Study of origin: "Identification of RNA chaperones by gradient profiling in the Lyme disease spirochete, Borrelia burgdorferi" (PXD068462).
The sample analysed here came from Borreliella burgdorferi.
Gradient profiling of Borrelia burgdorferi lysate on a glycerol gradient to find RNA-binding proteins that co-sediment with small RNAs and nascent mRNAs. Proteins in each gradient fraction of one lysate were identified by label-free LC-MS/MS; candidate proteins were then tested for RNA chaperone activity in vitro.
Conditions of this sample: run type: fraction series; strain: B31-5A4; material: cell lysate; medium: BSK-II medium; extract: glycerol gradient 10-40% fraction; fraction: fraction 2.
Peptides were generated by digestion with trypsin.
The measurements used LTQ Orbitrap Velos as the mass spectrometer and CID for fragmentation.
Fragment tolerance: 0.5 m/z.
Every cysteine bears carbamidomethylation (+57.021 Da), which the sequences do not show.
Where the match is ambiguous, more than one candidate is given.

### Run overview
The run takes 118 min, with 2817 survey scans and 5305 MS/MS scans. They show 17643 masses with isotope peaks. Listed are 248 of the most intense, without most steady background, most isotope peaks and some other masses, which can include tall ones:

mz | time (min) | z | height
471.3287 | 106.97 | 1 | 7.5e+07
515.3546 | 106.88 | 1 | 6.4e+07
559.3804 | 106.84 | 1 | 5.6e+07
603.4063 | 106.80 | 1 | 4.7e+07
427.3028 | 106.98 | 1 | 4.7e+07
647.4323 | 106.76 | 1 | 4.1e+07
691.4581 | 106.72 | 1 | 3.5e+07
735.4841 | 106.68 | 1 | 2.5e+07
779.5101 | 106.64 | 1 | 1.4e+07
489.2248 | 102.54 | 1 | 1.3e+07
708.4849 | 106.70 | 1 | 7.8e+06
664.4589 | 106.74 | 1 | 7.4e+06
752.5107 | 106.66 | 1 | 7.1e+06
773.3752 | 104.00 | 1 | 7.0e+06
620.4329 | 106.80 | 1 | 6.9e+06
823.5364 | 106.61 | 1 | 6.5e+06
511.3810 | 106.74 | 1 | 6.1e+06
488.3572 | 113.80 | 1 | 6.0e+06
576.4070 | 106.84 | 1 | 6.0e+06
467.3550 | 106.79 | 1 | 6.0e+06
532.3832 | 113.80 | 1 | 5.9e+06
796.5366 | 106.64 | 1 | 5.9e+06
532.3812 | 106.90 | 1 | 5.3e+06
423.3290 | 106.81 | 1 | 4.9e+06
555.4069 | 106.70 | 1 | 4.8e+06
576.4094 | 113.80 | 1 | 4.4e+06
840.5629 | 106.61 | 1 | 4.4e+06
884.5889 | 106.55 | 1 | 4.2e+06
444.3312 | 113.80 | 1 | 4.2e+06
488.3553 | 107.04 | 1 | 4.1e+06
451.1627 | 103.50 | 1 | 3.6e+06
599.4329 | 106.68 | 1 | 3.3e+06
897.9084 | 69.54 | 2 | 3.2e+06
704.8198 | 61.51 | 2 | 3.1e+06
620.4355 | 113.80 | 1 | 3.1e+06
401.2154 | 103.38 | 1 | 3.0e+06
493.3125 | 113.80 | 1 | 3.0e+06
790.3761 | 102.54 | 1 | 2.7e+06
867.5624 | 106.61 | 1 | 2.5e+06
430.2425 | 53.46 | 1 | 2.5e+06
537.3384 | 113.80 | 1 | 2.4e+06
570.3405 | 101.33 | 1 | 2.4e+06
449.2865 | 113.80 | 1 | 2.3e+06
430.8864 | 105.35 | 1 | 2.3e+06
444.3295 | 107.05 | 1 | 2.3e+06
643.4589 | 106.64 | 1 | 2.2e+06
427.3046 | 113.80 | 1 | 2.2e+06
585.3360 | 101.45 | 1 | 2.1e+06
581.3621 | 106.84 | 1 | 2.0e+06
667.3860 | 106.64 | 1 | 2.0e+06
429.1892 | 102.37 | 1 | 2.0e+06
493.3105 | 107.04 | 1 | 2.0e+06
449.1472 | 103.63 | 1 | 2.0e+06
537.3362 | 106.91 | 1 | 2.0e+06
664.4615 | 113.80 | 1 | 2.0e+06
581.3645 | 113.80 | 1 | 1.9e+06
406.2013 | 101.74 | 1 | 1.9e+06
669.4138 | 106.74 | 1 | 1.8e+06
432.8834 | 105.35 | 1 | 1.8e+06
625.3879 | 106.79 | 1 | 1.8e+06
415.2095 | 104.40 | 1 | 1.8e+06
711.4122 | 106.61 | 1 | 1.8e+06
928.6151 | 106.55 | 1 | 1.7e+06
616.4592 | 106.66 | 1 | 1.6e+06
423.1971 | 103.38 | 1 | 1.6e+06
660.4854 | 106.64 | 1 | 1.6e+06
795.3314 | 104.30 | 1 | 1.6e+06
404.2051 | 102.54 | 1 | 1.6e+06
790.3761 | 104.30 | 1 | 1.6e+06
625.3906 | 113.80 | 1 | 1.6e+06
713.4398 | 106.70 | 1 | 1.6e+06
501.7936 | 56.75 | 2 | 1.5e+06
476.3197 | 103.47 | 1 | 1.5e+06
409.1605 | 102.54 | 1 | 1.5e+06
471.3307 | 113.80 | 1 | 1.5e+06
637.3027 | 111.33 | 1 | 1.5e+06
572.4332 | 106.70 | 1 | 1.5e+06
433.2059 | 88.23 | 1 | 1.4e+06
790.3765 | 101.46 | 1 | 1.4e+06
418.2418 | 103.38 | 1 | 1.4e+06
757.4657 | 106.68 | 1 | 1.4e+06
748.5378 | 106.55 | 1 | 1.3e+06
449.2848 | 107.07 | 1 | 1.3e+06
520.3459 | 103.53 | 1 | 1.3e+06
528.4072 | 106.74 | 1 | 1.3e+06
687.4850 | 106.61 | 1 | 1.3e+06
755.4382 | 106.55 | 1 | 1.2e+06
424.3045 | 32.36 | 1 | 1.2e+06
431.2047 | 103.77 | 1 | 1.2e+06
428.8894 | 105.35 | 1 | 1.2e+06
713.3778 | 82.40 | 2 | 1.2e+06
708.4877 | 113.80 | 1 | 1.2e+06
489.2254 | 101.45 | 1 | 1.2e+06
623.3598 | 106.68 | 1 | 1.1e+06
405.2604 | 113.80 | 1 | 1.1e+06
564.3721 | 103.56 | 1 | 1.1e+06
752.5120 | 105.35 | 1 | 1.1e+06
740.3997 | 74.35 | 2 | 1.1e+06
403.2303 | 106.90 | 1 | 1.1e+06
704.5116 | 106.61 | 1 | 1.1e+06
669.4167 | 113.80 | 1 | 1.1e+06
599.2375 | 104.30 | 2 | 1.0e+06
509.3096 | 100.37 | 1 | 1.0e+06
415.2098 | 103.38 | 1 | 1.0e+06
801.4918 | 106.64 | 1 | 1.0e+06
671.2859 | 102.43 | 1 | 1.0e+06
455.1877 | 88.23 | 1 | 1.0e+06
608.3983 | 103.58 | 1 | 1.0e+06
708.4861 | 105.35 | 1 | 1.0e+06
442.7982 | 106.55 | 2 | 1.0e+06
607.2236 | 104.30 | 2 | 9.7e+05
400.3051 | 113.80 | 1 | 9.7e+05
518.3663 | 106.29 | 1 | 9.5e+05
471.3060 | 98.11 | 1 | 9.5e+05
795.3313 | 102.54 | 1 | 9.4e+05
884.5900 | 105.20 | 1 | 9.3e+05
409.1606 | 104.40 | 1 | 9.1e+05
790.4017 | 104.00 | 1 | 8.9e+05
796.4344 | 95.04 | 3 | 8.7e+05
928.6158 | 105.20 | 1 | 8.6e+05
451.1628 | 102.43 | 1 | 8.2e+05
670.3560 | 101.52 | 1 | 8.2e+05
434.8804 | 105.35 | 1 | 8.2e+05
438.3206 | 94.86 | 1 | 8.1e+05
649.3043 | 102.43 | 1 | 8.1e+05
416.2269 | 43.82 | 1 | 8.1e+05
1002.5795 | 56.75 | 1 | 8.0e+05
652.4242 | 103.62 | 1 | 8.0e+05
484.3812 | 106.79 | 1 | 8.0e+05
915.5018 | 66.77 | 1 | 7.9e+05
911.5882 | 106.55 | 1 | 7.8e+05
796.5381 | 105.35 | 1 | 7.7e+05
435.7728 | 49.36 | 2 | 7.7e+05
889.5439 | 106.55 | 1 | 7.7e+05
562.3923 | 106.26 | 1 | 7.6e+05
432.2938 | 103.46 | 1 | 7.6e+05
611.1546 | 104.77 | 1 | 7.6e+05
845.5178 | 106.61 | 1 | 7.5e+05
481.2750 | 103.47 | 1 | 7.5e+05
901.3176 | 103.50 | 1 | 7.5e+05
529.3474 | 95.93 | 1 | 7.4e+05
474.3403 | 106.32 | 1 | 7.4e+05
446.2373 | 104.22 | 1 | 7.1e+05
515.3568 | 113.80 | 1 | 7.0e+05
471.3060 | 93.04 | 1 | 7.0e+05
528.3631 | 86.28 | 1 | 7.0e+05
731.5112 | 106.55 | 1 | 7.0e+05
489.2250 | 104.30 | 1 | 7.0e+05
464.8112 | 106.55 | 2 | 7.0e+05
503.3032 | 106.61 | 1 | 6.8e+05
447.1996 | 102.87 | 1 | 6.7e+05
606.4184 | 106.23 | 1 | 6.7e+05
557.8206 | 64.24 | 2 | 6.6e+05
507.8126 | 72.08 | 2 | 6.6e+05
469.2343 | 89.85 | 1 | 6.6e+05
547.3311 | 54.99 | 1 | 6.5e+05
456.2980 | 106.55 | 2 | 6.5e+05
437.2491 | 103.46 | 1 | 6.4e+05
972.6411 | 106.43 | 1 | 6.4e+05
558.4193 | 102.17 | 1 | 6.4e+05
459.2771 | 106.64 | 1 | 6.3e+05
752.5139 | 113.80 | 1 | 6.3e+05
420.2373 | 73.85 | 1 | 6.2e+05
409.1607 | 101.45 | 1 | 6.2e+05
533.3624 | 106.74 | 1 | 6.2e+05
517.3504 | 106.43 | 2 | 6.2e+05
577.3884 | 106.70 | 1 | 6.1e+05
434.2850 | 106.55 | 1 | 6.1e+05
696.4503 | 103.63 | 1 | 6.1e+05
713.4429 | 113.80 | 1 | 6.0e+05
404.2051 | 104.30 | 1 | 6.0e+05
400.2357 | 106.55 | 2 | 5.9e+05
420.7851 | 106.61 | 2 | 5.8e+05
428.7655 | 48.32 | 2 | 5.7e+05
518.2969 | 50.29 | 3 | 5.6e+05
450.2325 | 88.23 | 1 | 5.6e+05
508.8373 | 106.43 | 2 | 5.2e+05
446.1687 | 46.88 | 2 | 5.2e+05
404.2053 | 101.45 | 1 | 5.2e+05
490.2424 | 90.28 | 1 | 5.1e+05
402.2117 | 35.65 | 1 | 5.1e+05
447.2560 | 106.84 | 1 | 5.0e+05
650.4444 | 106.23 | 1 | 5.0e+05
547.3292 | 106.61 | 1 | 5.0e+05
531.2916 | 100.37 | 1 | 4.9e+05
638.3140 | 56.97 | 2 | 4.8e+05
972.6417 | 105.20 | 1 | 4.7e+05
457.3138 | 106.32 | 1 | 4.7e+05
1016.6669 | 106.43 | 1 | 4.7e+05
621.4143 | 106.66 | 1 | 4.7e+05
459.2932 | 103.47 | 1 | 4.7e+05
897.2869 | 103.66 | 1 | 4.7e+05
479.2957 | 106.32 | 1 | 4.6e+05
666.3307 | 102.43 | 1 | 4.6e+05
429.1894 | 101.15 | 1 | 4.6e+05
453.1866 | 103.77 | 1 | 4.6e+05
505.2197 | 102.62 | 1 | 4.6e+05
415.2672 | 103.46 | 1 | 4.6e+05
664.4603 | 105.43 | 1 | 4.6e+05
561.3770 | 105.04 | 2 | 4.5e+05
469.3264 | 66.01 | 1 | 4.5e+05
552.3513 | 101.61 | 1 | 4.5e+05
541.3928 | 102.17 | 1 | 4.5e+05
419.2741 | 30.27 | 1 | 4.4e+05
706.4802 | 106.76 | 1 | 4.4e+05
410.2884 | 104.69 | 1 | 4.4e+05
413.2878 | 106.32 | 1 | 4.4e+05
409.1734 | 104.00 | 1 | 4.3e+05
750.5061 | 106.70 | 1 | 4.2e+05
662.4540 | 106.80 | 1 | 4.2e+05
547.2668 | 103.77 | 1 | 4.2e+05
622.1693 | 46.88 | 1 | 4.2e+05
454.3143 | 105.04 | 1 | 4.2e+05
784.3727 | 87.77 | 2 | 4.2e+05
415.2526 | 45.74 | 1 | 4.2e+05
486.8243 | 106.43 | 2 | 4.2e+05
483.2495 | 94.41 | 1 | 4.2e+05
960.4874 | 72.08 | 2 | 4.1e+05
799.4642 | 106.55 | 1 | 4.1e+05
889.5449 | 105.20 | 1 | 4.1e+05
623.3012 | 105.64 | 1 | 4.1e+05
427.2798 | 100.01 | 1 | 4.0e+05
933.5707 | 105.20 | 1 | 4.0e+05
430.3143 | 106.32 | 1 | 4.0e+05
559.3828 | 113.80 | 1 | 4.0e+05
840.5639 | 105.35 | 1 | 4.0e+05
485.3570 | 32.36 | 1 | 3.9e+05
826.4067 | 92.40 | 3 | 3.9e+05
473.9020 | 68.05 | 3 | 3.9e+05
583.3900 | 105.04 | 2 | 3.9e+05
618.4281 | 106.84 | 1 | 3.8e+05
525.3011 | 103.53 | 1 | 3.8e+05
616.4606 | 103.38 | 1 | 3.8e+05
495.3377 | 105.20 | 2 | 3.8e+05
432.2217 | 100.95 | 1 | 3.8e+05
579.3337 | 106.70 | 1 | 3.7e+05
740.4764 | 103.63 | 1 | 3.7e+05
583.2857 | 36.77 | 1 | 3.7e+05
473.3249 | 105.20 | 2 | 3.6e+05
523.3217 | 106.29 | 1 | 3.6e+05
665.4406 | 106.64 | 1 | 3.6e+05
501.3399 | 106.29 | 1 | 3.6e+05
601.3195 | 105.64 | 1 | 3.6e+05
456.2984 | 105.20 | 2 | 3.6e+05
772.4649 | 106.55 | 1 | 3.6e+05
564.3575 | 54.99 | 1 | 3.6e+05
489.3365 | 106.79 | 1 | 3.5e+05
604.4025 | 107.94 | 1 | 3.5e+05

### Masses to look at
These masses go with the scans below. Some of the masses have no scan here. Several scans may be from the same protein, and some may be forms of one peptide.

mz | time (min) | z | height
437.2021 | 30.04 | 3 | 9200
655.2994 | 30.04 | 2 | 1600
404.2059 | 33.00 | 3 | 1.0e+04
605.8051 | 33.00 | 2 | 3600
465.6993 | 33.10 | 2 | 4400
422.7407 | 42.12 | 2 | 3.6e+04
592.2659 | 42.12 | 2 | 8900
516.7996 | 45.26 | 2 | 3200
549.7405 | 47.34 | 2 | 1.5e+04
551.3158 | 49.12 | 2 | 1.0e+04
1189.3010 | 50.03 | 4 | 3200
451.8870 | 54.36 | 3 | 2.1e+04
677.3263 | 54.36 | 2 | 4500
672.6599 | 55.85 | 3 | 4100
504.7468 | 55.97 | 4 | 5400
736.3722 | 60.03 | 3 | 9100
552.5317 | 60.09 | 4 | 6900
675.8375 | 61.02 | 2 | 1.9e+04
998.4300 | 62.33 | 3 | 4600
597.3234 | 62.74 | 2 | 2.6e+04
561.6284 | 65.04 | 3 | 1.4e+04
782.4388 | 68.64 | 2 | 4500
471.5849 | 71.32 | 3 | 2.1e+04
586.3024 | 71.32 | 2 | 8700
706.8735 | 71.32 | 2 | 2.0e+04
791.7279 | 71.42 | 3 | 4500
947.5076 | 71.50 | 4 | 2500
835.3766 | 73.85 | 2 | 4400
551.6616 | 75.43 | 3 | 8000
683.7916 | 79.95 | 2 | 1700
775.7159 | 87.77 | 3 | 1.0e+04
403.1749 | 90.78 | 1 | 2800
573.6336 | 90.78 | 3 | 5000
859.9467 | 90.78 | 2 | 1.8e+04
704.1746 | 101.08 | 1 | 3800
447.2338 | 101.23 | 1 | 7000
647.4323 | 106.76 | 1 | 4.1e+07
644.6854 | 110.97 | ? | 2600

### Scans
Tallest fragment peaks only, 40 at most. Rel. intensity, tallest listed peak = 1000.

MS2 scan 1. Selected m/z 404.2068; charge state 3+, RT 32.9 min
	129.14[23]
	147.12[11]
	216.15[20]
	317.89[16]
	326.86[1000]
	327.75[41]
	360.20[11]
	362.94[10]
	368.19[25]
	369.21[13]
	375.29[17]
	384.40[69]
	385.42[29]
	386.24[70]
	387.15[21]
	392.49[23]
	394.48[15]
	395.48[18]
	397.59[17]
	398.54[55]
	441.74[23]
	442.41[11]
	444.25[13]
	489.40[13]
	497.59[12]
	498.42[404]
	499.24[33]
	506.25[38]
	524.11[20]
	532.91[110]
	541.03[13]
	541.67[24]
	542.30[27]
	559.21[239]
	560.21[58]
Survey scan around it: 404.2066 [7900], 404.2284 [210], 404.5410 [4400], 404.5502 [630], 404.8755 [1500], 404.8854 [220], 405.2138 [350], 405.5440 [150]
Explained peaks:
mz,ion
326.86,y5(2+)
384.40,y6(2+) +D
441.74,y7(2+) +D
498.42,y8(2+) +L
216.15,b2 +SK
559.21,b5 +LDD
532.91,b9(2+)
129.14,y1-H2O
560.21,b5 13C
Peptide matches:
- SKLDDSRFDK (0.99)
From: Transcriptional/translational repressor BpuR (bpuR, O51076)

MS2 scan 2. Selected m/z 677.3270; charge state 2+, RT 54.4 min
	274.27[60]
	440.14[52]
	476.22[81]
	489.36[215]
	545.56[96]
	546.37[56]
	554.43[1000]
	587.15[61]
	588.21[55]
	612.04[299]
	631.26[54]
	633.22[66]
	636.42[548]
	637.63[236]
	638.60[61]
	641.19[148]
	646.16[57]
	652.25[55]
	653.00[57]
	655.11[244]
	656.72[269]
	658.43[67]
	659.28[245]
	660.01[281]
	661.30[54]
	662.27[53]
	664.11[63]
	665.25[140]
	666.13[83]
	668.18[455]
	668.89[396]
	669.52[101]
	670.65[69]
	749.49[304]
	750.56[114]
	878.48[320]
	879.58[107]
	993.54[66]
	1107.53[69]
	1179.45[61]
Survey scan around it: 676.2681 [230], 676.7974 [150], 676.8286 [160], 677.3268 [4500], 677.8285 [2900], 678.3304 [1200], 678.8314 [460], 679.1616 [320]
Explained peaks:
mz,ion
274.27,y2 +VR
489.36,y4 +SK
636.42,y5 +F
749.49,y6 +I
878.48,y7 +E
993.54,y8 +D
1107.53,y9 +N
554.43,y9(2+)
612.04,y10(2+) +D
476.22,b4
1179.45,b10
545.56,y9-H2O(2+)
587.15,b5-H2O
668.18,precursor-H2O(2+)
750.56,y6 13C
879.58,y7 13C
Peptide matches:
- MDNDEIFSKVR (0.99)
From: Acyl carrier protein (acpP, O51647)

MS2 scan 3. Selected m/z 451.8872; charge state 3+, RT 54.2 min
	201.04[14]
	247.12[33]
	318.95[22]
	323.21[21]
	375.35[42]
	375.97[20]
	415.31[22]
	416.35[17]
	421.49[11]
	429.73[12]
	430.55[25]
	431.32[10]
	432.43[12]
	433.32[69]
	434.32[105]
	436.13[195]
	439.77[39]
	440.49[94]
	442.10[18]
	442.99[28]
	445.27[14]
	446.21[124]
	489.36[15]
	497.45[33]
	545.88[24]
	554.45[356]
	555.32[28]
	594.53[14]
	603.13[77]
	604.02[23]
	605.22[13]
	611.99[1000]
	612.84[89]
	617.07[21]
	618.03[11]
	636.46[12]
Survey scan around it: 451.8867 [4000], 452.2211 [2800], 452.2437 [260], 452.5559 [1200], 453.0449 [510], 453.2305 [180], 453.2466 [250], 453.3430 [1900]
Explained peaks:
mz,ion
318.95,y5(2+)
375.35,y6(2+) +I
439.77,y7(2+) +E
497.45,y8(2+) +D
554.45,y9(2+) +N
611.99,y10(2+) +D
247.12,b2 +MD
433.32,b7(2+)
446.21,precursor-H2O(3+)
Peptide matches:
- MDNDEIFSKVR (0.99)
From: Acyl carrier protein (acpP, O51647)

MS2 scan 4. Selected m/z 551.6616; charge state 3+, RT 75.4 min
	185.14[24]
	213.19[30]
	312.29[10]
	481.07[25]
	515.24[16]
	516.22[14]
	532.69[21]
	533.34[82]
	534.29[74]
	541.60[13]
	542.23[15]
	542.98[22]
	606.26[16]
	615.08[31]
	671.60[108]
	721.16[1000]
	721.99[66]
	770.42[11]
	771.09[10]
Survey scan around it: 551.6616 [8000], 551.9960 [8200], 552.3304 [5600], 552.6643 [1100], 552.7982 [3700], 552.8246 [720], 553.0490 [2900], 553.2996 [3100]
Explained peaks:
mz,ion
615.08,y10(2+)
671.60,y11(2+) +I
721.16,y12(2+) +V
481.07,y12(3+)
213.19,b2 +LV
185.14,a2
Peptide matches:
- LVVIQPWDKSILNK (0.90)
From: Ribosome-recycling factor (frr, O51147)

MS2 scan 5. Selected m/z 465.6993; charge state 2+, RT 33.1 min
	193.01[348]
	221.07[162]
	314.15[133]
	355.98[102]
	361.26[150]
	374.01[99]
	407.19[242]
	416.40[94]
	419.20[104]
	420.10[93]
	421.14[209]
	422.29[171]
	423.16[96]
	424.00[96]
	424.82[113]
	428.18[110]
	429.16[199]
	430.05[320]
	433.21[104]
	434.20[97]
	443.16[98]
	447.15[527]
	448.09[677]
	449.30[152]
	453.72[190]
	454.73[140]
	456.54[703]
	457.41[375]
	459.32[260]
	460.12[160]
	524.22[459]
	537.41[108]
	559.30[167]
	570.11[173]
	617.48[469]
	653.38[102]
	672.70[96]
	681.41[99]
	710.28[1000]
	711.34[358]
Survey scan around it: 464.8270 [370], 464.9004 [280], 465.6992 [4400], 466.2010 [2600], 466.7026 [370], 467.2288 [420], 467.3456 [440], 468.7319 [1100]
Explained peaks:
mz,ion
361.26,y3 +GER
524.22,y4 +Y
653.38,y5 +E
710.28,y6 +G
221.07,b2 +GY
407.19,b4 +GE
570.11,b5 +Y
193.01,a2
456.54,precursor-H2O(2+)
711.34,y6 13C
Peptide matches:
- GYGEYGER (0.95)
From: Transcriptional/translational repressor BpuR (bpuR, O51076)

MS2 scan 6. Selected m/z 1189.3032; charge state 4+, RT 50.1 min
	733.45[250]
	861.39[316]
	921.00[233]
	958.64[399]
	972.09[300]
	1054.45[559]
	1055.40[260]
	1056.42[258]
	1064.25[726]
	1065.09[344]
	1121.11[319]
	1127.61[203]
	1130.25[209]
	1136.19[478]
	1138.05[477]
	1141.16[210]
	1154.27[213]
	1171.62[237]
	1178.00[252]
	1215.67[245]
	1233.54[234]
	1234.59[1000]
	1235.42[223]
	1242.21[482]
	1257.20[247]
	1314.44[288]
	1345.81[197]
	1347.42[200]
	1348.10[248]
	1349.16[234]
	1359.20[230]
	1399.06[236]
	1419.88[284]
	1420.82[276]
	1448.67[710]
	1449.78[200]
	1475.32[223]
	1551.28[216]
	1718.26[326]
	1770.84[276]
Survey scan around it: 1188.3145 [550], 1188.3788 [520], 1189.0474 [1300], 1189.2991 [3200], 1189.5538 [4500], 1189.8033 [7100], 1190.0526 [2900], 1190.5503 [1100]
Explained peaks: nothing assigned
Peptide matches: not identified

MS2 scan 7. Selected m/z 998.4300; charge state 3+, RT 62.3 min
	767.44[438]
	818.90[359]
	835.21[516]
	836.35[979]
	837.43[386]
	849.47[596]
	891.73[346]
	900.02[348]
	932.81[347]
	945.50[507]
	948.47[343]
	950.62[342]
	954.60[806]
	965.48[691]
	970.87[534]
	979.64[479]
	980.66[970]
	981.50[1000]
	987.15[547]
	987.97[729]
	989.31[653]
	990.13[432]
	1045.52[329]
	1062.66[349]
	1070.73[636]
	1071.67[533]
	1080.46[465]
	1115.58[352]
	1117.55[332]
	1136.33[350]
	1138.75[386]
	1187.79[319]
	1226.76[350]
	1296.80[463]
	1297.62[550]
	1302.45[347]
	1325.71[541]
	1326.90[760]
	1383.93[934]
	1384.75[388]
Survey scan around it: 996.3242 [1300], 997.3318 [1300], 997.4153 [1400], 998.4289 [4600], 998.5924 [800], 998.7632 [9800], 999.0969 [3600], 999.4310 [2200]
Explained peaks:
mz,ion
836.35,y7
1296.80,y11
835.21,y15(2+)
1138.75,y20(2+)
1383.93,y25(2+)
1226.76,b11
1325.71,b12 +V
849.47,b16(2+)
979.64,b18(2+) +PY
837.43,y7 13C
Peptide matches:
- NLDNSSSLEHEVGAEDPYSIANCDNSR (0.55)
From: Uncharacterized protein (BB_0749, O51690), if the peptide is right

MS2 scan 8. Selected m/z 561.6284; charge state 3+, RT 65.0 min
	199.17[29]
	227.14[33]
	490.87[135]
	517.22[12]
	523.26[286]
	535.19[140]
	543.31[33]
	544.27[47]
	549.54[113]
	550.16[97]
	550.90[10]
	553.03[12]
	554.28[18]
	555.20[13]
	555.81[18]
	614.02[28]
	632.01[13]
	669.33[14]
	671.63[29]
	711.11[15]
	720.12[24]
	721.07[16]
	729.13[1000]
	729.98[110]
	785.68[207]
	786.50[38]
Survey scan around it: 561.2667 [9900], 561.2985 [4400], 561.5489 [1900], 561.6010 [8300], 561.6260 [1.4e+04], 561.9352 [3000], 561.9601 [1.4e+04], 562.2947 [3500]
Explained peaks:
mz,ion
614.02,y10(2+)
671.63,y11(2+) +D
729.13,y12(2+) +D
785.68,y13(2+) +L
227.14,b2 +IL
199.17,a2
Peptide matches:
- ILDDIQKSTDMYIK (0.90)
From: Ribosome-recycling factor (frr, O51147)

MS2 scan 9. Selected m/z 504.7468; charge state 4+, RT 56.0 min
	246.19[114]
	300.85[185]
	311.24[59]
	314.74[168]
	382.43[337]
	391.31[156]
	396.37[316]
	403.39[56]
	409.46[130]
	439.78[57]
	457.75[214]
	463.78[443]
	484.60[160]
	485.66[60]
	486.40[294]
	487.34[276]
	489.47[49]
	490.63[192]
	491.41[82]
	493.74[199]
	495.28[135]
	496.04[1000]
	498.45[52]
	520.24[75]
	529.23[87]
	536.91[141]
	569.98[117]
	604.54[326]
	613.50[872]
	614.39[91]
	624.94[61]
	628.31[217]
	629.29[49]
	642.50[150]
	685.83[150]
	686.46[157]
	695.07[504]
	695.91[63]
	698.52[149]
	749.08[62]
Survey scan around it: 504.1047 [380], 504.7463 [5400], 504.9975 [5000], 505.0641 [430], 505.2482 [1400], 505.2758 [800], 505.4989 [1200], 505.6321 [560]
Explained peaks:
mz,ion
391.31,y3 +SER
520.24,y4 +E
311.24,y5(2+) +T
569.98,y9(2+)
613.50,y10(2+) +S
409.46,y10(3+)
695.07,y11(2+) +Y
463.78,y11(3+)
529.23,b5
628.31,b6 +V
314.74,b6(2+)
396.37,b7(2+) +Y
439.78,b8(2+) +S
624.94,b11(2+) +EKL
698.52,b12(2+) +F
749.08,b13(2+) +T
495.28,b9-H2O(2+)
629.29,b6 13C
Peptide matches:
- GERGEVYSEKLFTESER (0.99)
From: Transcriptional/translational repressor BpuR (bpuR, O51076)

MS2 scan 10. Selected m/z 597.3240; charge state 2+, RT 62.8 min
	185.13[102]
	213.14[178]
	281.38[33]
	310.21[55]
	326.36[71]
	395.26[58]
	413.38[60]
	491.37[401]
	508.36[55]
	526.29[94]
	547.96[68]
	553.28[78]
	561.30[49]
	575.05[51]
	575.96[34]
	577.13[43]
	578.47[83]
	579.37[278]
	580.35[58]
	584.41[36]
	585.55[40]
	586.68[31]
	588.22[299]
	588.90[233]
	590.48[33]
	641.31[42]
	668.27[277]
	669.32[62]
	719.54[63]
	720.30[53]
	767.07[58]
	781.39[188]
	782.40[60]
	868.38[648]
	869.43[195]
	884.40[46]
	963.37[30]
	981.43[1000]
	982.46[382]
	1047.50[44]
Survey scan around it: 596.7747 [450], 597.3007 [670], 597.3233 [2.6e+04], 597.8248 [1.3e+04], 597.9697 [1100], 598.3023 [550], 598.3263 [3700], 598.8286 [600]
Explained peaks:
mz,ion
310.21,y2 +YK
553.28,y4 +NE
668.27,y5 +D
781.39,y6 +L
868.38,y7 +S
981.43,y8 +L
491.37,y8(2+)
547.96,y9(2+) +L
213.14,b2 +VL
326.36,b3 +L
413.38,b4 +S
526.29,b5 +L
641.31,b6 +D
884.40,b8 +NE
1047.50,b9 +Y
963.37,y8-H2O
395.26,b4-H2O
508.36,b5-H2O
185.13,a2
588.22,precursor-H2O(2+)
669.32,y5 13C
782.40,y6 13C
869.43,y7 13C
982.46,y8 13C
Peptide matches:
- VLLSLDNEYK (0.99)
From: Ribosome-recycling factor (frr, O51147)

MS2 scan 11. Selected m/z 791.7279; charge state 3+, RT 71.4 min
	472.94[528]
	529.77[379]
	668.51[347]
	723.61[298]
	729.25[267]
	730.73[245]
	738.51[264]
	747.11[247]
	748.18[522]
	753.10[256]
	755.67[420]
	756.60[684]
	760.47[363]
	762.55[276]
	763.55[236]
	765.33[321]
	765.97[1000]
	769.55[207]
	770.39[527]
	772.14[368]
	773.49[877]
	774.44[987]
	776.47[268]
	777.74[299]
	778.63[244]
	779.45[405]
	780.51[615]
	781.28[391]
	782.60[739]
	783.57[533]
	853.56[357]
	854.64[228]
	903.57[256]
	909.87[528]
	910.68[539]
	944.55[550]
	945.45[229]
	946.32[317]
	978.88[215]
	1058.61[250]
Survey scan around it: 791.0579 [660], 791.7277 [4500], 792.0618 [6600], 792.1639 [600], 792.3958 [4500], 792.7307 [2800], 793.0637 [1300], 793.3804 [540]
Explained peaks:
mz,ion
760.47,y7
944.55,y9 +PS
1058.61,y10 +N
753.10,y14(2+)
853.56,y16(2+) +NS
909.87,y17(2+) +L
668.51,b6
782.60,b7 +N
945.45,y9 13C
Peptide matches:
- IEQAILNSDLSMNPSNDGSVIR (0.90)
From: Ribosome-recycling factor (frr, O51147)

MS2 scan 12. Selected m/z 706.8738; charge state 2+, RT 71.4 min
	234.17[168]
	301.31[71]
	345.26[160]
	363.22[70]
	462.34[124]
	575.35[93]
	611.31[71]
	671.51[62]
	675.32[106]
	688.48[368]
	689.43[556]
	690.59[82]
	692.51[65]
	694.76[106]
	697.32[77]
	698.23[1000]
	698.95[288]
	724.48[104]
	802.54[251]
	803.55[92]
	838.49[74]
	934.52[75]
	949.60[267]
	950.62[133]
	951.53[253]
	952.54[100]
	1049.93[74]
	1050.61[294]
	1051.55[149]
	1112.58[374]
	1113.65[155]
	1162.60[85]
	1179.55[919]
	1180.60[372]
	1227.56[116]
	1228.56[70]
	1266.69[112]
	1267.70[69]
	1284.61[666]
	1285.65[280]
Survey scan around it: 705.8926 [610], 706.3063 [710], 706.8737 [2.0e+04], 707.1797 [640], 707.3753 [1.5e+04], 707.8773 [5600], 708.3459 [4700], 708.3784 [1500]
Explained peaks:
mz,ion
234.17,y2 +SK
363.22,y3 +E
462.34,y4 +V
575.35,y5 +I
689.43,y6 +N
802.54,y7 +L
949.60,y8 +F
1112.58,y9 +Y
1227.56,y10 +D
1284.61,y11 +G
301.31,b3 +KGD
611.31,b5 +YF
724.48,b6 +L
838.49,b7 +N
951.53,b8 +I
1050.61,b9 +V
1179.55,b10 +E
1266.69,b11 +S
671.51,y6-H2O
934.52,b8-NH3
1162.60,b10-NH3
345.26,y3-H2O or y6(2+)
698.23,precursor-H2O(2+)
690.59,y6 13C
803.55,y7 13C
950.62,y8 13C
952.54,b8 13C
1051.55,b9 13C
1113.65,y9 13C
1180.60,b10 13C
1228.56,y10 13C
1285.65,y11 13C
Peptide matches:
- KGDYFLNIVESK (0.99)
From: Transcriptional/translational repressor BpuR (bpuR, O51076)

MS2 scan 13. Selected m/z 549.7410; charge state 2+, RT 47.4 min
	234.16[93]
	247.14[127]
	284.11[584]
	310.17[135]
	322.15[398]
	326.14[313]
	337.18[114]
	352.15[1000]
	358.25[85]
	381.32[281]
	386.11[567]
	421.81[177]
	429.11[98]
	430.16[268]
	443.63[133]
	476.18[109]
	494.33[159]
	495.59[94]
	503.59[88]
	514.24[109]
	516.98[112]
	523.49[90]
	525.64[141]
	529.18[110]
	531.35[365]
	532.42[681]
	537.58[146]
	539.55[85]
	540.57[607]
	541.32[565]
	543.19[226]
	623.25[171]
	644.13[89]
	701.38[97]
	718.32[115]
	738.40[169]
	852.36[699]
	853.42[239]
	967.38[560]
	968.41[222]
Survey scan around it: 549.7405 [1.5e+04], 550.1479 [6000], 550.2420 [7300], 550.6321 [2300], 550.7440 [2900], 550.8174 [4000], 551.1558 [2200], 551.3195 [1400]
Against scan 2, this peptide measures about 255.17 Da lighter. The peaks in common include that scan's b4. Shifted by that mass: scan 2's y4 to 234.16 (y2 here), y5 to 381.32 (y3 here), y6 to 494.33 (y4 here), y7 to 623.25 (y5 here), y8 to 738.40 (y6 here).
Explained peaks:
mz,ion
234.16,y2 +SK
381.32,y3 +F
494.33,y4 +I
623.25,y5 +E
738.40,y6 +D
852.36,y7 +N
967.38,y8 +D
247.14,b2 +MD
476.18,b4 +ND
718.32,b6 +EI
701.38,b6-NH3
540.57,precursor-H2O(2+)
853.42,y7 13C
968.41,y8 13C
Peptide matches:
- MDNDEIFSK (0.99)
From: Acyl carrier protein (acpP, O51647)

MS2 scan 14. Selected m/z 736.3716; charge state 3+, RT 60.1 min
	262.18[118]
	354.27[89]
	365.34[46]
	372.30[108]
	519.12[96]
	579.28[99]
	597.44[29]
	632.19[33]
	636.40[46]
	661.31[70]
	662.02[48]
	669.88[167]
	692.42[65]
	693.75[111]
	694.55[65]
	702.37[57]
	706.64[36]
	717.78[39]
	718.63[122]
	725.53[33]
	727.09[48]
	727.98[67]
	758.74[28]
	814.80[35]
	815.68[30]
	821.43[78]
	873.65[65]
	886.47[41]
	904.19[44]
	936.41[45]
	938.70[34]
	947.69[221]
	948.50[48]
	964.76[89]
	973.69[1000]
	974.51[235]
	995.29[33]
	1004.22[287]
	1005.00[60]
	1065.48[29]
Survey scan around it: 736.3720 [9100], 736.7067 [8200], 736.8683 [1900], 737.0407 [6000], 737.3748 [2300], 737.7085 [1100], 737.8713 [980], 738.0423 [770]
Explained peaks:
mz,ion
262.18,y2 +SR
579.28,y5 +TTD
692.42,y6 +I
821.43,y7 +E
936.41,y8 +D
1065.48,y9 +E
661.31,y11(2+) +KK
718.63,y12(2+) +D
904.19,y15(2+) +EQL
947.69,y16(2+) +S
1004.22,y17(2+) +I
669.88,y17(3+)
886.47,b8
636.40,b11(2+) +KKE
693.75,b12(2+) +D
973.69,b17(2+)
964.76,b17-H2O(2+)
Peptide matches:
- SIISEQLDKKEDEITTDSR (0.99)
From: Acyl carrier protein (acpP, O51647)

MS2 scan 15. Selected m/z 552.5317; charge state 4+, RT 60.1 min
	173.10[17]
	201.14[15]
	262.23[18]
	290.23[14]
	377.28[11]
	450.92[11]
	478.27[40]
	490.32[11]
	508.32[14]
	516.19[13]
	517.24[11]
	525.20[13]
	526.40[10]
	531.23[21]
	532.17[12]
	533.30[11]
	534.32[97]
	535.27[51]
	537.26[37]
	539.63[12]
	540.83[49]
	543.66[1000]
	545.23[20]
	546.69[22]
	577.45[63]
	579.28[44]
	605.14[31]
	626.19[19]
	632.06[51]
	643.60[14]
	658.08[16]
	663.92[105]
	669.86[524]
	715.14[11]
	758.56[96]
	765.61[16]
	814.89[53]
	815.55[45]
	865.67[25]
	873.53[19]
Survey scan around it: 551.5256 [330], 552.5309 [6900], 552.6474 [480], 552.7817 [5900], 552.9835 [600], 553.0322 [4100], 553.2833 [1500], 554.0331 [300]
Explained peaks:
mz,ion
478.27,y4
579.28,y5 +T
632.06,y16(3+)
669.86,y17(3+) +I
758.56,b13(2+)
814.89,b14(2+) +I
543.66,b14(3+)
865.67,b15(2+) +T
577.45,b15(3+)
663.92,y17-H2O(3+)
Peptide matches:
- SIISEQLDKKEDEITTDSR (0.99)
From: Acyl carrier protein (acpP, O51647)

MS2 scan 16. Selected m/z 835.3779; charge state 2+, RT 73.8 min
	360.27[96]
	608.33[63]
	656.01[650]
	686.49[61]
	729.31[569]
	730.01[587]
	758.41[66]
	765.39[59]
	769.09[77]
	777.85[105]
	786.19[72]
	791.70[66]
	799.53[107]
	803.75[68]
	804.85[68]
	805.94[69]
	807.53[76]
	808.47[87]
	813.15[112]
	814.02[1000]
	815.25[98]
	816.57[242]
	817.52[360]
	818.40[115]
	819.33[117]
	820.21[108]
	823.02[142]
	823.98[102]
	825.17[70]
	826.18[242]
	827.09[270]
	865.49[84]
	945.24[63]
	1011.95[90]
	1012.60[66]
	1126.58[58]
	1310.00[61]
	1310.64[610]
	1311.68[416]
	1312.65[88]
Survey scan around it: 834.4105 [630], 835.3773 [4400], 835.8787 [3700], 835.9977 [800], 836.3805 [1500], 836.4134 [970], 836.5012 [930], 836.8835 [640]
Explained peaks:
mz,ion
865.49,y7
1012.60,y8 +F
1126.58,y9 +N
1310.64,y11 +PS
656.01,y11(2+)
729.31,y12(2+) +F
777.85,y13(2+) +P
360.27,b3 +DPF
769.09,y13-H2O(2+)
1311.68,y11 13C
Peptide matches:
- DPFPSNFNFNDVEK (0.90)
From: Uncharacterized protein (BB_0749, O51690)

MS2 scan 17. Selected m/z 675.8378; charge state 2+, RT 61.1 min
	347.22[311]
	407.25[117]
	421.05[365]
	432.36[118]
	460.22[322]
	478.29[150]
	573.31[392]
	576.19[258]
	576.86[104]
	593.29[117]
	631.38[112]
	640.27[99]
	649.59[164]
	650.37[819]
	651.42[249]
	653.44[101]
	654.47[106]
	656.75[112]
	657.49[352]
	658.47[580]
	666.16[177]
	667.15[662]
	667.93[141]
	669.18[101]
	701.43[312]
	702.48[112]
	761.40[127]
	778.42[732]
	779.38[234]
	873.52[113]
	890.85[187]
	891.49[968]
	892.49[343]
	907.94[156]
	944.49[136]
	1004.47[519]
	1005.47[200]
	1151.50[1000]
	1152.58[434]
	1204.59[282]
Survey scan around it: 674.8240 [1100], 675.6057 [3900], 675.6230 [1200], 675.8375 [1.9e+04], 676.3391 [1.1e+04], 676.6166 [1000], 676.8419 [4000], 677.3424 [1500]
Explained peaks: nothing assigned
Peptide matches: unidentified

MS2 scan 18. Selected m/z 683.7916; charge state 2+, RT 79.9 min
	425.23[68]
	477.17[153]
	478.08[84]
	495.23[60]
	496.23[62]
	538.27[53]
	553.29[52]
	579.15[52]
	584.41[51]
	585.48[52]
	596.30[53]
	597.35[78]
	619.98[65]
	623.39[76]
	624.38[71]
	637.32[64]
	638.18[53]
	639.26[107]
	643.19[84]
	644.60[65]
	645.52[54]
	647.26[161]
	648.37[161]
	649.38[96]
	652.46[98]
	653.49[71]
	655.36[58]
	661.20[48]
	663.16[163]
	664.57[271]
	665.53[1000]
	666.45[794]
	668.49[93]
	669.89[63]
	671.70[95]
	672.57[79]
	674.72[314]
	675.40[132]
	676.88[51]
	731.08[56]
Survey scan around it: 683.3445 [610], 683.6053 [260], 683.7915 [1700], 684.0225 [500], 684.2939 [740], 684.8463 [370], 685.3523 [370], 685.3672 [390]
Explained peaks: nothing assigned
Peptide matches: unknown

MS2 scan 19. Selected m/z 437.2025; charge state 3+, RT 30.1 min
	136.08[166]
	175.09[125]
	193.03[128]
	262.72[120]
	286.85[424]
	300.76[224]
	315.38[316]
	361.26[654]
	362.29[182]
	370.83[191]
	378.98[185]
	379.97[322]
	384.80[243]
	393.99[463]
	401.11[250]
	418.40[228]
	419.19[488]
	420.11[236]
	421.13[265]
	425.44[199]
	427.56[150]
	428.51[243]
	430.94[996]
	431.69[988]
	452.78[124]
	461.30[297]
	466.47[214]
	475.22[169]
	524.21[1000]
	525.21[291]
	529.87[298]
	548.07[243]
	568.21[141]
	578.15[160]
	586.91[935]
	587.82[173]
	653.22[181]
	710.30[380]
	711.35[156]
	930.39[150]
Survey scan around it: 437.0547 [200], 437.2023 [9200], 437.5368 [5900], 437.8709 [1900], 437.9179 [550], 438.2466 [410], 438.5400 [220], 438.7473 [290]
Against scan 5, this peptide measures about 379.20 Da heavier. Recurring here: that scan's y3, y4, y5 and y6.
Explained peaks:
mz,ion
175.09,y1 +R
361.26,y3 +GE
524.21,y4 +Y
653.22,y5 +E
710.30,y6 +G
930.39,y8 +GY
529.87,y9(2+) +K
586.91,y10(2+) +N
379.97,b3 +HNK
300.76,b5(2+) +GY
393.99,b7(2+) +GE
475.22,b8(2+) +Y
568.21,b10(2+) +GE
419.19,b4-H2O
384.80,b7-H2O(2+)
262.72,y4(2+) or b7(3+)
136.08,imm Y
362.29,y3 13C
525.21,y4 13C
711.35,y6 13C
Peptide matches:
- HNKGYGEYGER (0.99)
From: Transcriptional/translational repressor BpuR (bpuR, O51076)

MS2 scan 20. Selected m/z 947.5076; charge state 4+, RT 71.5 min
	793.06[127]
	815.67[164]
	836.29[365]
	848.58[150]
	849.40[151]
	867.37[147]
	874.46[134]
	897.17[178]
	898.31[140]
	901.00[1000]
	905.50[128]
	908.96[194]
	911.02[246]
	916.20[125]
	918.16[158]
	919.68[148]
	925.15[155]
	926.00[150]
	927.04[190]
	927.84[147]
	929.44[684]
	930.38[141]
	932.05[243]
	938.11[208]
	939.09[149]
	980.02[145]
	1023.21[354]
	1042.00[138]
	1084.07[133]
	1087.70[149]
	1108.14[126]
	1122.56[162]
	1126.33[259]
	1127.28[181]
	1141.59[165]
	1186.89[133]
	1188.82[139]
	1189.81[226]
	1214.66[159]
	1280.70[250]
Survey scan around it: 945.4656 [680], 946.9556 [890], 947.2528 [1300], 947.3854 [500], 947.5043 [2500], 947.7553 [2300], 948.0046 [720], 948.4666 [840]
Explained peaks: nothing assigned
Peptide matches: none found

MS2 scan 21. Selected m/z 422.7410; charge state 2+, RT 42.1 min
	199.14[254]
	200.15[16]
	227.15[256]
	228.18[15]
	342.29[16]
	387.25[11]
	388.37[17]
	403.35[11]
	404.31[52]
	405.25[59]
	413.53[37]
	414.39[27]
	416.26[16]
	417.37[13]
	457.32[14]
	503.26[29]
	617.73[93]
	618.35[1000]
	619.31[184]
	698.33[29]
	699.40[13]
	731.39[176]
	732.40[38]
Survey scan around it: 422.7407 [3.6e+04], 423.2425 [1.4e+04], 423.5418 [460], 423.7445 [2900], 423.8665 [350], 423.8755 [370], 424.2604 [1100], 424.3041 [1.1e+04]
Explained peaks:
mz,ion
503.26,y4
618.35,y5 +D
731.39,y6 +L
227.15,b2 +IL
698.33,b6
199.14,a2
619.31,y5 13C
699.40,b6 13C
732.40,y6 13C
Peptide matches:
- ILDDIQK (0.99)
From: Ribosome-recycling factor (frr, O51147)

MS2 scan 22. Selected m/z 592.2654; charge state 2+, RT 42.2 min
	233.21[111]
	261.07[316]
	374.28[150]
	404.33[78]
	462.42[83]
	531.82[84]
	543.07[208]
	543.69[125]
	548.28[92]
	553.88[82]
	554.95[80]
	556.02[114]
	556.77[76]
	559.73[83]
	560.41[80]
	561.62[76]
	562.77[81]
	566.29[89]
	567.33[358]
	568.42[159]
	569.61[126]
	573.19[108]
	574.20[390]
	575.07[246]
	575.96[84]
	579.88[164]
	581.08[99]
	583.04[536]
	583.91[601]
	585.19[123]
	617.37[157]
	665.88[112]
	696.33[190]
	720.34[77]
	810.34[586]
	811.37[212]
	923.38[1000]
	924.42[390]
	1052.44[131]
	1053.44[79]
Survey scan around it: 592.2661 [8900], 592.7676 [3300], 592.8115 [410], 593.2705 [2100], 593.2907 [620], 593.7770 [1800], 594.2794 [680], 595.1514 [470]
Explained peaks:
mz,ion
404.33,y3 +QEK
567.33,y4 +Y
696.33,y5 +E
810.34,y6 +N
923.38,y7 +L
462.42,y7(2+)
1052.44,y8 +E
261.07,b2 +ME
374.28,b3 +L
617.37,b5 +NE
233.21,a2
583.04,precursor-H2O(2+)
568.42,y4 13C
811.37,y6 13C
924.42,y7 13C
1053.44,y8 13C
Peptide matches:
- MELNEYQEK (0.99)
From: Gene 37 protein (Gp37) (BB_0760, O51701)

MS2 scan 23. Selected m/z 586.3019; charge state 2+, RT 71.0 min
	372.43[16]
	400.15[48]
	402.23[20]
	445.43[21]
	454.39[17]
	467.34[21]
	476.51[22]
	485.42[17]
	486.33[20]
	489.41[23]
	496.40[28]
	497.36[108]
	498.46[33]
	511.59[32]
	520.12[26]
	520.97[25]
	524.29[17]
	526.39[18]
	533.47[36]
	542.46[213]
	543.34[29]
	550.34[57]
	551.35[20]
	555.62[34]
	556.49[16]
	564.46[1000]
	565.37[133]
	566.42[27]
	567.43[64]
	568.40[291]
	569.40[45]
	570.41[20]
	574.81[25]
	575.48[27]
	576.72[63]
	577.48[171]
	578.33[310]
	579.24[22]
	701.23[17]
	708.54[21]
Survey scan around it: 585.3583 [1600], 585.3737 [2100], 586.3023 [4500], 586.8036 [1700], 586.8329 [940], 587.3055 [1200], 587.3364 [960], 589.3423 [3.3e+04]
Explained peaks: nothing assigned
Peptide matches: unidentified

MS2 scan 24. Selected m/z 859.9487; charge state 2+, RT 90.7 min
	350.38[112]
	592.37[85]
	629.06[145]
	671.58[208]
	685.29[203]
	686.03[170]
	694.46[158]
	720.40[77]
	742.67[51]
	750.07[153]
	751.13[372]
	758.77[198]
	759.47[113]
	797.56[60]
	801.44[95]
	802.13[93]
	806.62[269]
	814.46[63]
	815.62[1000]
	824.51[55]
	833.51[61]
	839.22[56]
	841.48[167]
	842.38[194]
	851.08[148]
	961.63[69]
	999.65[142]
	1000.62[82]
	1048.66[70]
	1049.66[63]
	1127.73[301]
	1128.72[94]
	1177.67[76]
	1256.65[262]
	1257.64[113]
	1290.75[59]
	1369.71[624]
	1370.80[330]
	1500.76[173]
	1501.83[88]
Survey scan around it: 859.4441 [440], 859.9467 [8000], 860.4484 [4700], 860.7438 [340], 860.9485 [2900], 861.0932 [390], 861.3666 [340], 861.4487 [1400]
Explained peaks:
mz,ion
350.38,y3 +MEA
592.37,y5 +EI
720.40,y6 +Q
833.51,y7 +I
961.63,y8 +K
1048.66,y9 +S
1177.67,y10 +E
1290.75,y11 +L
671.58,b6
999.65,b9 +SKI
1127.73,b10 +Q
1256.65,b11 +E
629.06,b11(2+)
1369.71,b12 +I
1500.76,b13 +M
751.13,b13(2+)
815.62,b14(2+) +E
851.08,precursor-H2O(2+)
1000.62,b9 13C
1128.72,b10 13C
1257.64,b11 13C
1370.80,b12 13C
1501.83,b13 13C
Peptide matches:
- IDSILESKIQEIMEA (0.99)
From: Ribosome-recycling factor (frr, O51147)

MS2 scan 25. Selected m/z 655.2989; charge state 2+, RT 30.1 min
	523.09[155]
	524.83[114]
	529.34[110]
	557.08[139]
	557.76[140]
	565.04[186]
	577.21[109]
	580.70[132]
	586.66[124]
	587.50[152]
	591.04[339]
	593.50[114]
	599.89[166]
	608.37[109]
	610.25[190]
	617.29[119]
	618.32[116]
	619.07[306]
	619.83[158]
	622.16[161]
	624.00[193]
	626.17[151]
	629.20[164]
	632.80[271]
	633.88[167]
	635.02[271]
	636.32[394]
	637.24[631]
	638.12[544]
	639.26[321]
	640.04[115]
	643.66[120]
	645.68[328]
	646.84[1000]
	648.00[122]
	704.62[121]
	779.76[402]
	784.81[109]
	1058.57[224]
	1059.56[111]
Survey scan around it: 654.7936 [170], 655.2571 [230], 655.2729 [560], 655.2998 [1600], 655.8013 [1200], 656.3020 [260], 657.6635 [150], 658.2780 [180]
Explained peaks:
mz,ion
1058.57,y9
1059.56,y9 13C
Peptide matches:
- HNKGYGEYGER (0.90)
From: Transcriptional/translational repressor BpuR (bpuR, O51076)

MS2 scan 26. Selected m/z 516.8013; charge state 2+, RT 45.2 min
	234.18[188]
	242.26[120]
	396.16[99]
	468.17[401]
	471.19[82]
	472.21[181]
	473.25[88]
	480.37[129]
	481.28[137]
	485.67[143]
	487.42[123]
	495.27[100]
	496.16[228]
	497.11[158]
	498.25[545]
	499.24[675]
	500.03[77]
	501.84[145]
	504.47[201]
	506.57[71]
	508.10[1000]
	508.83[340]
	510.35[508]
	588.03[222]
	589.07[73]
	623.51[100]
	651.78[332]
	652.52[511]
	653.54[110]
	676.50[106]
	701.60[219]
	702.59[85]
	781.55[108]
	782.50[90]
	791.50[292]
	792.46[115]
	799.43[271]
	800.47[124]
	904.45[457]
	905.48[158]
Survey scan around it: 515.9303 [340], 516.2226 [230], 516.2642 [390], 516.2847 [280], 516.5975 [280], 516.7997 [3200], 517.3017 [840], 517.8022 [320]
Explained peaks:
mz,ion
234.18,y2 +SK
676.50,y6
791.50,y7 +D
396.16,y7(2+)
904.45,y8 +I
242.26,b2 +KI
799.43,b7
781.55,b7-H2O
508.10,precursor-H2O(2+)
792.46,y7 13C
800.47,b7 13C
905.48,y8 13C
Peptide matches:
- KIDSILESK (0.98)
From: Ribosome-recycling factor (frr, O51147)

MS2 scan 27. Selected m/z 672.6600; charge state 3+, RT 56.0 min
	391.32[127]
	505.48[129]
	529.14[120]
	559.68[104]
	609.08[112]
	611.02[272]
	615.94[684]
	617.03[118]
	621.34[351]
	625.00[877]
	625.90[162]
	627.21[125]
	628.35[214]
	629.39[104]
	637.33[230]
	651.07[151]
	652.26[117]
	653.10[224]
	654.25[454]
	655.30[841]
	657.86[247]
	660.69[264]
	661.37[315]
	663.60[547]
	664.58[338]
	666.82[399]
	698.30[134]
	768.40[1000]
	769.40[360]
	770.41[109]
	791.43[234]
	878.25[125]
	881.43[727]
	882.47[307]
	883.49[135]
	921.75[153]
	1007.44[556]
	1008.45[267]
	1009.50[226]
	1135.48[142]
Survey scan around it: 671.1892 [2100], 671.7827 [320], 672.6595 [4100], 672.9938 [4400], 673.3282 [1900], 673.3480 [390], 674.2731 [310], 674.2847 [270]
The same neutral mass as scan 9, at another charge and at about the same time. Recurring here: scan 9's b5, b6, b11(2+), b12(2+) and y3.
Explained peaks:
mz,ion
391.32,y3 +SER
621.34,y5 +TE
768.40,y6 +F
881.43,y7 +L
505.48,y8(2+) +K
611.02,y15(3+)
529.14,b5
628.35,b6 +V
791.43,b7 +Y
1007.44,b9 +SE
1135.48,b10 +K
625.00,b11(2+) +L
698.30,b12(2+) +F
921.75,b16(2+)
615.94,b11-H2O(2+)
666.82,precursor-H2O(3+)
629.39,b6 13C
769.40,y6 13C
882.47,y7 13C
1008.45,b9 13C
Peptide matches:
- GERGEVYSEKLFTESER (0.99)
From: Transcriptional/translational repressor BpuR (bpuR, O51076)

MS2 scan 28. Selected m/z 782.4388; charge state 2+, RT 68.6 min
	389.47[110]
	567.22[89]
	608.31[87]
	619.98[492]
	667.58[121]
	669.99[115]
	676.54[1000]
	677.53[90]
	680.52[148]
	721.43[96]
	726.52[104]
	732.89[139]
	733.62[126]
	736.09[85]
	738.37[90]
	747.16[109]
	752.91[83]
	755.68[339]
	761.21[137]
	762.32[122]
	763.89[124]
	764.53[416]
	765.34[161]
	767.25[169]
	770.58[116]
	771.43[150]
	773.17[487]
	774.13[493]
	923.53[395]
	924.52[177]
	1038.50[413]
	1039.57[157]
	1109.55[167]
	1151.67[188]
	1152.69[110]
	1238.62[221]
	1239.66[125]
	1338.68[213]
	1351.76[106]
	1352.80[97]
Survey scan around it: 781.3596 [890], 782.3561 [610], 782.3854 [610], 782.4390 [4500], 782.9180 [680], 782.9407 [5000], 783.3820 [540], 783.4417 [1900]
Against scan 10, this peptide measures about 370.23 Da heavier. Moved by the same mass: that scan's y2 to 680.52 (y5 here), y4 to 923.53 (y7 here), y5 to 1038.50 (y8 here), y6 to 1151.67 (y9 here), y7 to 1238.62 (y10 here).
Explained peaks:
mz,ion
389.47,y3 +TLR
680.52,y5 +YK
923.53,y7 +NE
1038.50,y8 +D
1151.67,y9 +L
1238.62,y10 +S
619.98,y10(2+)
1351.76,y11 +L
676.54,y11(2+)
732.89,y12(2+) +L
755.68,b7
667.58,y11-H2O(2+)
738.37,b7-NH3
773.17,precursor-H2O(2+)
924.52,y7 13C
1039.57,y8 13C
1152.69,y9 13C
1239.66,y10 13C
1352.80,y11 13C
Peptide matches:
- VLLSLDNEYKTLR (0.99)
From: Ribosome-recycling factor (frr, O51147)

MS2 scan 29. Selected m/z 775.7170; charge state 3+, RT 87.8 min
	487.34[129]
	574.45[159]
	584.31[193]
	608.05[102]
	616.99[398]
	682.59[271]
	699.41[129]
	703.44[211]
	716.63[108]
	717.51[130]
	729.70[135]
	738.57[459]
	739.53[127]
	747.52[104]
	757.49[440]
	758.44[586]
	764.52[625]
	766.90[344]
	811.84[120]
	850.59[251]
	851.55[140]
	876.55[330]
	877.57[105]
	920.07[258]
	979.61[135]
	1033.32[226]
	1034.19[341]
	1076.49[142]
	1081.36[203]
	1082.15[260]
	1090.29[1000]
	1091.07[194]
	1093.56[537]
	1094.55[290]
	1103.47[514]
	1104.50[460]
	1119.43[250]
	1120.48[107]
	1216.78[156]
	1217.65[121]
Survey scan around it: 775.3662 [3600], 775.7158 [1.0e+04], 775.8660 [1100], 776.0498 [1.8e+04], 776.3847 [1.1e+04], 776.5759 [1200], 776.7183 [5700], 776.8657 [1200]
Explained peaks:
mz,ion
487.34,y4
574.45,y5 +S
703.44,y6 +E
850.59,y7 +F
979.61,y8 +E
1093.56,y9 +N
584.31,b5
747.52,b6 +Y
1119.43,b9 +EEN
616.99,b10(2+) +I
738.57,b12(2+) +NE
811.84,b13(2+) +F
920.07,b15(2+) +ES
1033.32,b17(2+) +NL
1090.29,b18(2+) +L
716.63,y12-H2O(2+)
608.05,b10-H2O(2+)
876.55,b7 or b14(2+)
851.55,y7 13C
1120.48,b9 13C
Peptide matches:
- HSIFVYEENINEFESNLLK (0.99)
From: Transcriptional/translational repressor BpuR (bpuR, O51076)

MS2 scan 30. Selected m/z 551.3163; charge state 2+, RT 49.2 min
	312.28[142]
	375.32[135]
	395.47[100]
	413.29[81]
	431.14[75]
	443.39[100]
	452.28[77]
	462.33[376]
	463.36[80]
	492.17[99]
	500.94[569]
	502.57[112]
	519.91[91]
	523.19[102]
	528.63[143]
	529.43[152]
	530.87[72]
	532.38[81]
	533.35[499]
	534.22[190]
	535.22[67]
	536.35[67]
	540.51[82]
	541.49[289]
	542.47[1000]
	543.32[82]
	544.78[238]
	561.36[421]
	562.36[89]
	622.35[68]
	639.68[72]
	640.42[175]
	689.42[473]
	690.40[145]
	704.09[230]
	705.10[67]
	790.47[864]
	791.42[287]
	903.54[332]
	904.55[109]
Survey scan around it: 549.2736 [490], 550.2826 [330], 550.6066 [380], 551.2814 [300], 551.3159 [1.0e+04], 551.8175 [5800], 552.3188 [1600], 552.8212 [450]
Explained peaks:
mz,ion
375.32,y3 +SIR
462.33,y4 +S
561.36,y5 +V
689.42,y6 +Q
790.47,y7 +T
903.54,y8 +I
452.28,y8(2+)
500.94,y9(2+) +P
312.28,b3 +TPI
413.29,b4 +T
541.49,b5 +Q
640.42,b6 +V
622.35,b6-H2O
542.47,precursor-H2O(2+)
463.36,y4 13C
562.36,y5 13C
690.40,y6 13C
791.42,y7 13C
904.55,y8 13C
Peptide matches:
- TPITQVSSIR (0.99)
From: Ribosome-recycling factor (frr, O51147)

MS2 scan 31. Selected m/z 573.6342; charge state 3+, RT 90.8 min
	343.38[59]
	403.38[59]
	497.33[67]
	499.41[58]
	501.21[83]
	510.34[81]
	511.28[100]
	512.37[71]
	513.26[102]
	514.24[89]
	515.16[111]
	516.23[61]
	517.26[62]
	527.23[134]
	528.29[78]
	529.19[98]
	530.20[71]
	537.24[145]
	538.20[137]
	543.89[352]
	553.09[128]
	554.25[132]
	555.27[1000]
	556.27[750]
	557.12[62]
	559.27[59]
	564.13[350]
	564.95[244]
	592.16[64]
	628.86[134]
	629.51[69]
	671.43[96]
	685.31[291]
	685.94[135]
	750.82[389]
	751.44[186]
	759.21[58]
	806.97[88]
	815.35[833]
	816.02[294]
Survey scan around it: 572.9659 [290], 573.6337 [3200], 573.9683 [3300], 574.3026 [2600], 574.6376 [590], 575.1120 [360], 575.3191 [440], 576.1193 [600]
The same neutral mass as scan 24, at another charge and at about the same time. The peaks in common include scan 24's b6, b11(2+), b13(2+), b14(2+) and y5.
Explained peaks:
mz,ion
592.16,y5
671.43,b6
564.13,b10(2+)
628.86,b11(2+) +E
685.31,b12(2+) +I
750.82,b13(2+) +M
815.35,b14(2+) +E
555.27,b10-H2O(2+)
Peptide matches:
- IDSILESKIQEIMEA (0.90)
From: Ribosome-recycling factor (frr, O51147)

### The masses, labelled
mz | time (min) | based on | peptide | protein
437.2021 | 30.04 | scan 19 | HNKGYGEYGER | bpuR
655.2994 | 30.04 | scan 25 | HNKGYGEYGER | bpuR
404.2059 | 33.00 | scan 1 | SKLDDSRFDK | bpuR
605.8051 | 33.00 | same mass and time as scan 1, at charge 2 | SKLDDSRFDK | bpuR
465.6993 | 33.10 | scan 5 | GYGEYGER | bpuR
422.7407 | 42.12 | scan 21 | ILDDIQK | frr
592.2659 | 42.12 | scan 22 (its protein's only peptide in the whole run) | MELNEYQEK | Gene 37 protein (Gp37) (O51701) (rests on one peptide)
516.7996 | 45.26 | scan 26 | KIDSILESK | frr
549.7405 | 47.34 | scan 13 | MDNDEIFSK | acpP
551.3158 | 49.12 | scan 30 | TPITQVSSIR | frr
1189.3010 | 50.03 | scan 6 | unknown | -
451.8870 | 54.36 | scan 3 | MDNDEIFSKVR | acpP
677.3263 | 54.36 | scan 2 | MDNDEIFSKVR | acpP
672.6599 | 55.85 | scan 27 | GERGEVYSEKLFTESER | bpuR
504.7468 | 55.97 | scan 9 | GERGEVYSEKLFTESER | bpuR
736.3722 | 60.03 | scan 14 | SIISEQLDKKEDEITTDSR | acpP
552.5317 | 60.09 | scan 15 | SIISEQLDKKEDEITTDSR | acpP
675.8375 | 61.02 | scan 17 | unknown | -
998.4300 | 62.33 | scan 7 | NLDNSSSLEHEVGAEDPYSIANCDNSR (uncertain) | Uncharacterized protein (O51690), if the peptide is right
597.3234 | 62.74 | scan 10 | VLLSLDNEYK | frr
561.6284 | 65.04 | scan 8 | ILDDIQKSTDMYIK | frr
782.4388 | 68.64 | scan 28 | VLLSLDNEYKTLR | frr
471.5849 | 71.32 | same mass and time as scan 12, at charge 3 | KGDYFLNIVESK | bpuR
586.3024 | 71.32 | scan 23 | unknown | -
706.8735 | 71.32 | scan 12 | KGDYFLNIVESK | bpuR
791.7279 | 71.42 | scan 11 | IEQAILNSDLSMNPSNDGSVIR | frr
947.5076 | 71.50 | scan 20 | unknown | -
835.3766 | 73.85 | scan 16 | DPFPSNFNFNDVEK | Uncharacterized protein (O51690)
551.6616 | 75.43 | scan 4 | LVVIQPWDKSILNK | frr
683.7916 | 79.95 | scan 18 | unknown | -
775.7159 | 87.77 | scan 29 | HSIFVYEENINEFESNLLK | bpuR
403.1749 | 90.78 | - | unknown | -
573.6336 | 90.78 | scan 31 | IDSILESKIQEIMEA | frr
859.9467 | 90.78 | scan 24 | IDSILESKIQEIMEA | frr
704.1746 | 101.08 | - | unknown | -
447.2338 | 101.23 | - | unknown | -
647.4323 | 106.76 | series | likely an ethoxylated polymer, in a series with steps of C2H4O | -
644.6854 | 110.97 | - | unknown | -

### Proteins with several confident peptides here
- Scans 1, 5, 9, 12, 19, 25, 27 and 29: 6 peptides of Transcriptional/translational repressor BpuR (bpuR, O51076). These scans cover residues 2-18, 29-40, 50-68 and 88-108 of its 122 residues.
- Scans 2, 3, 13, 14 and 15: 3 peptides of Acyl carrier protein (acpP, O51647). These scans cover residues 1-30 of its 80 residues.
- Scans 4, 8, 10, 11, 21, 24, 26, 28, 30 and 31: 9 peptides of Ribosome-recycling factor (frr, O51147). These scans cover residues 15-27, 48-57, 63-98 and 155-184 of its 184 residues.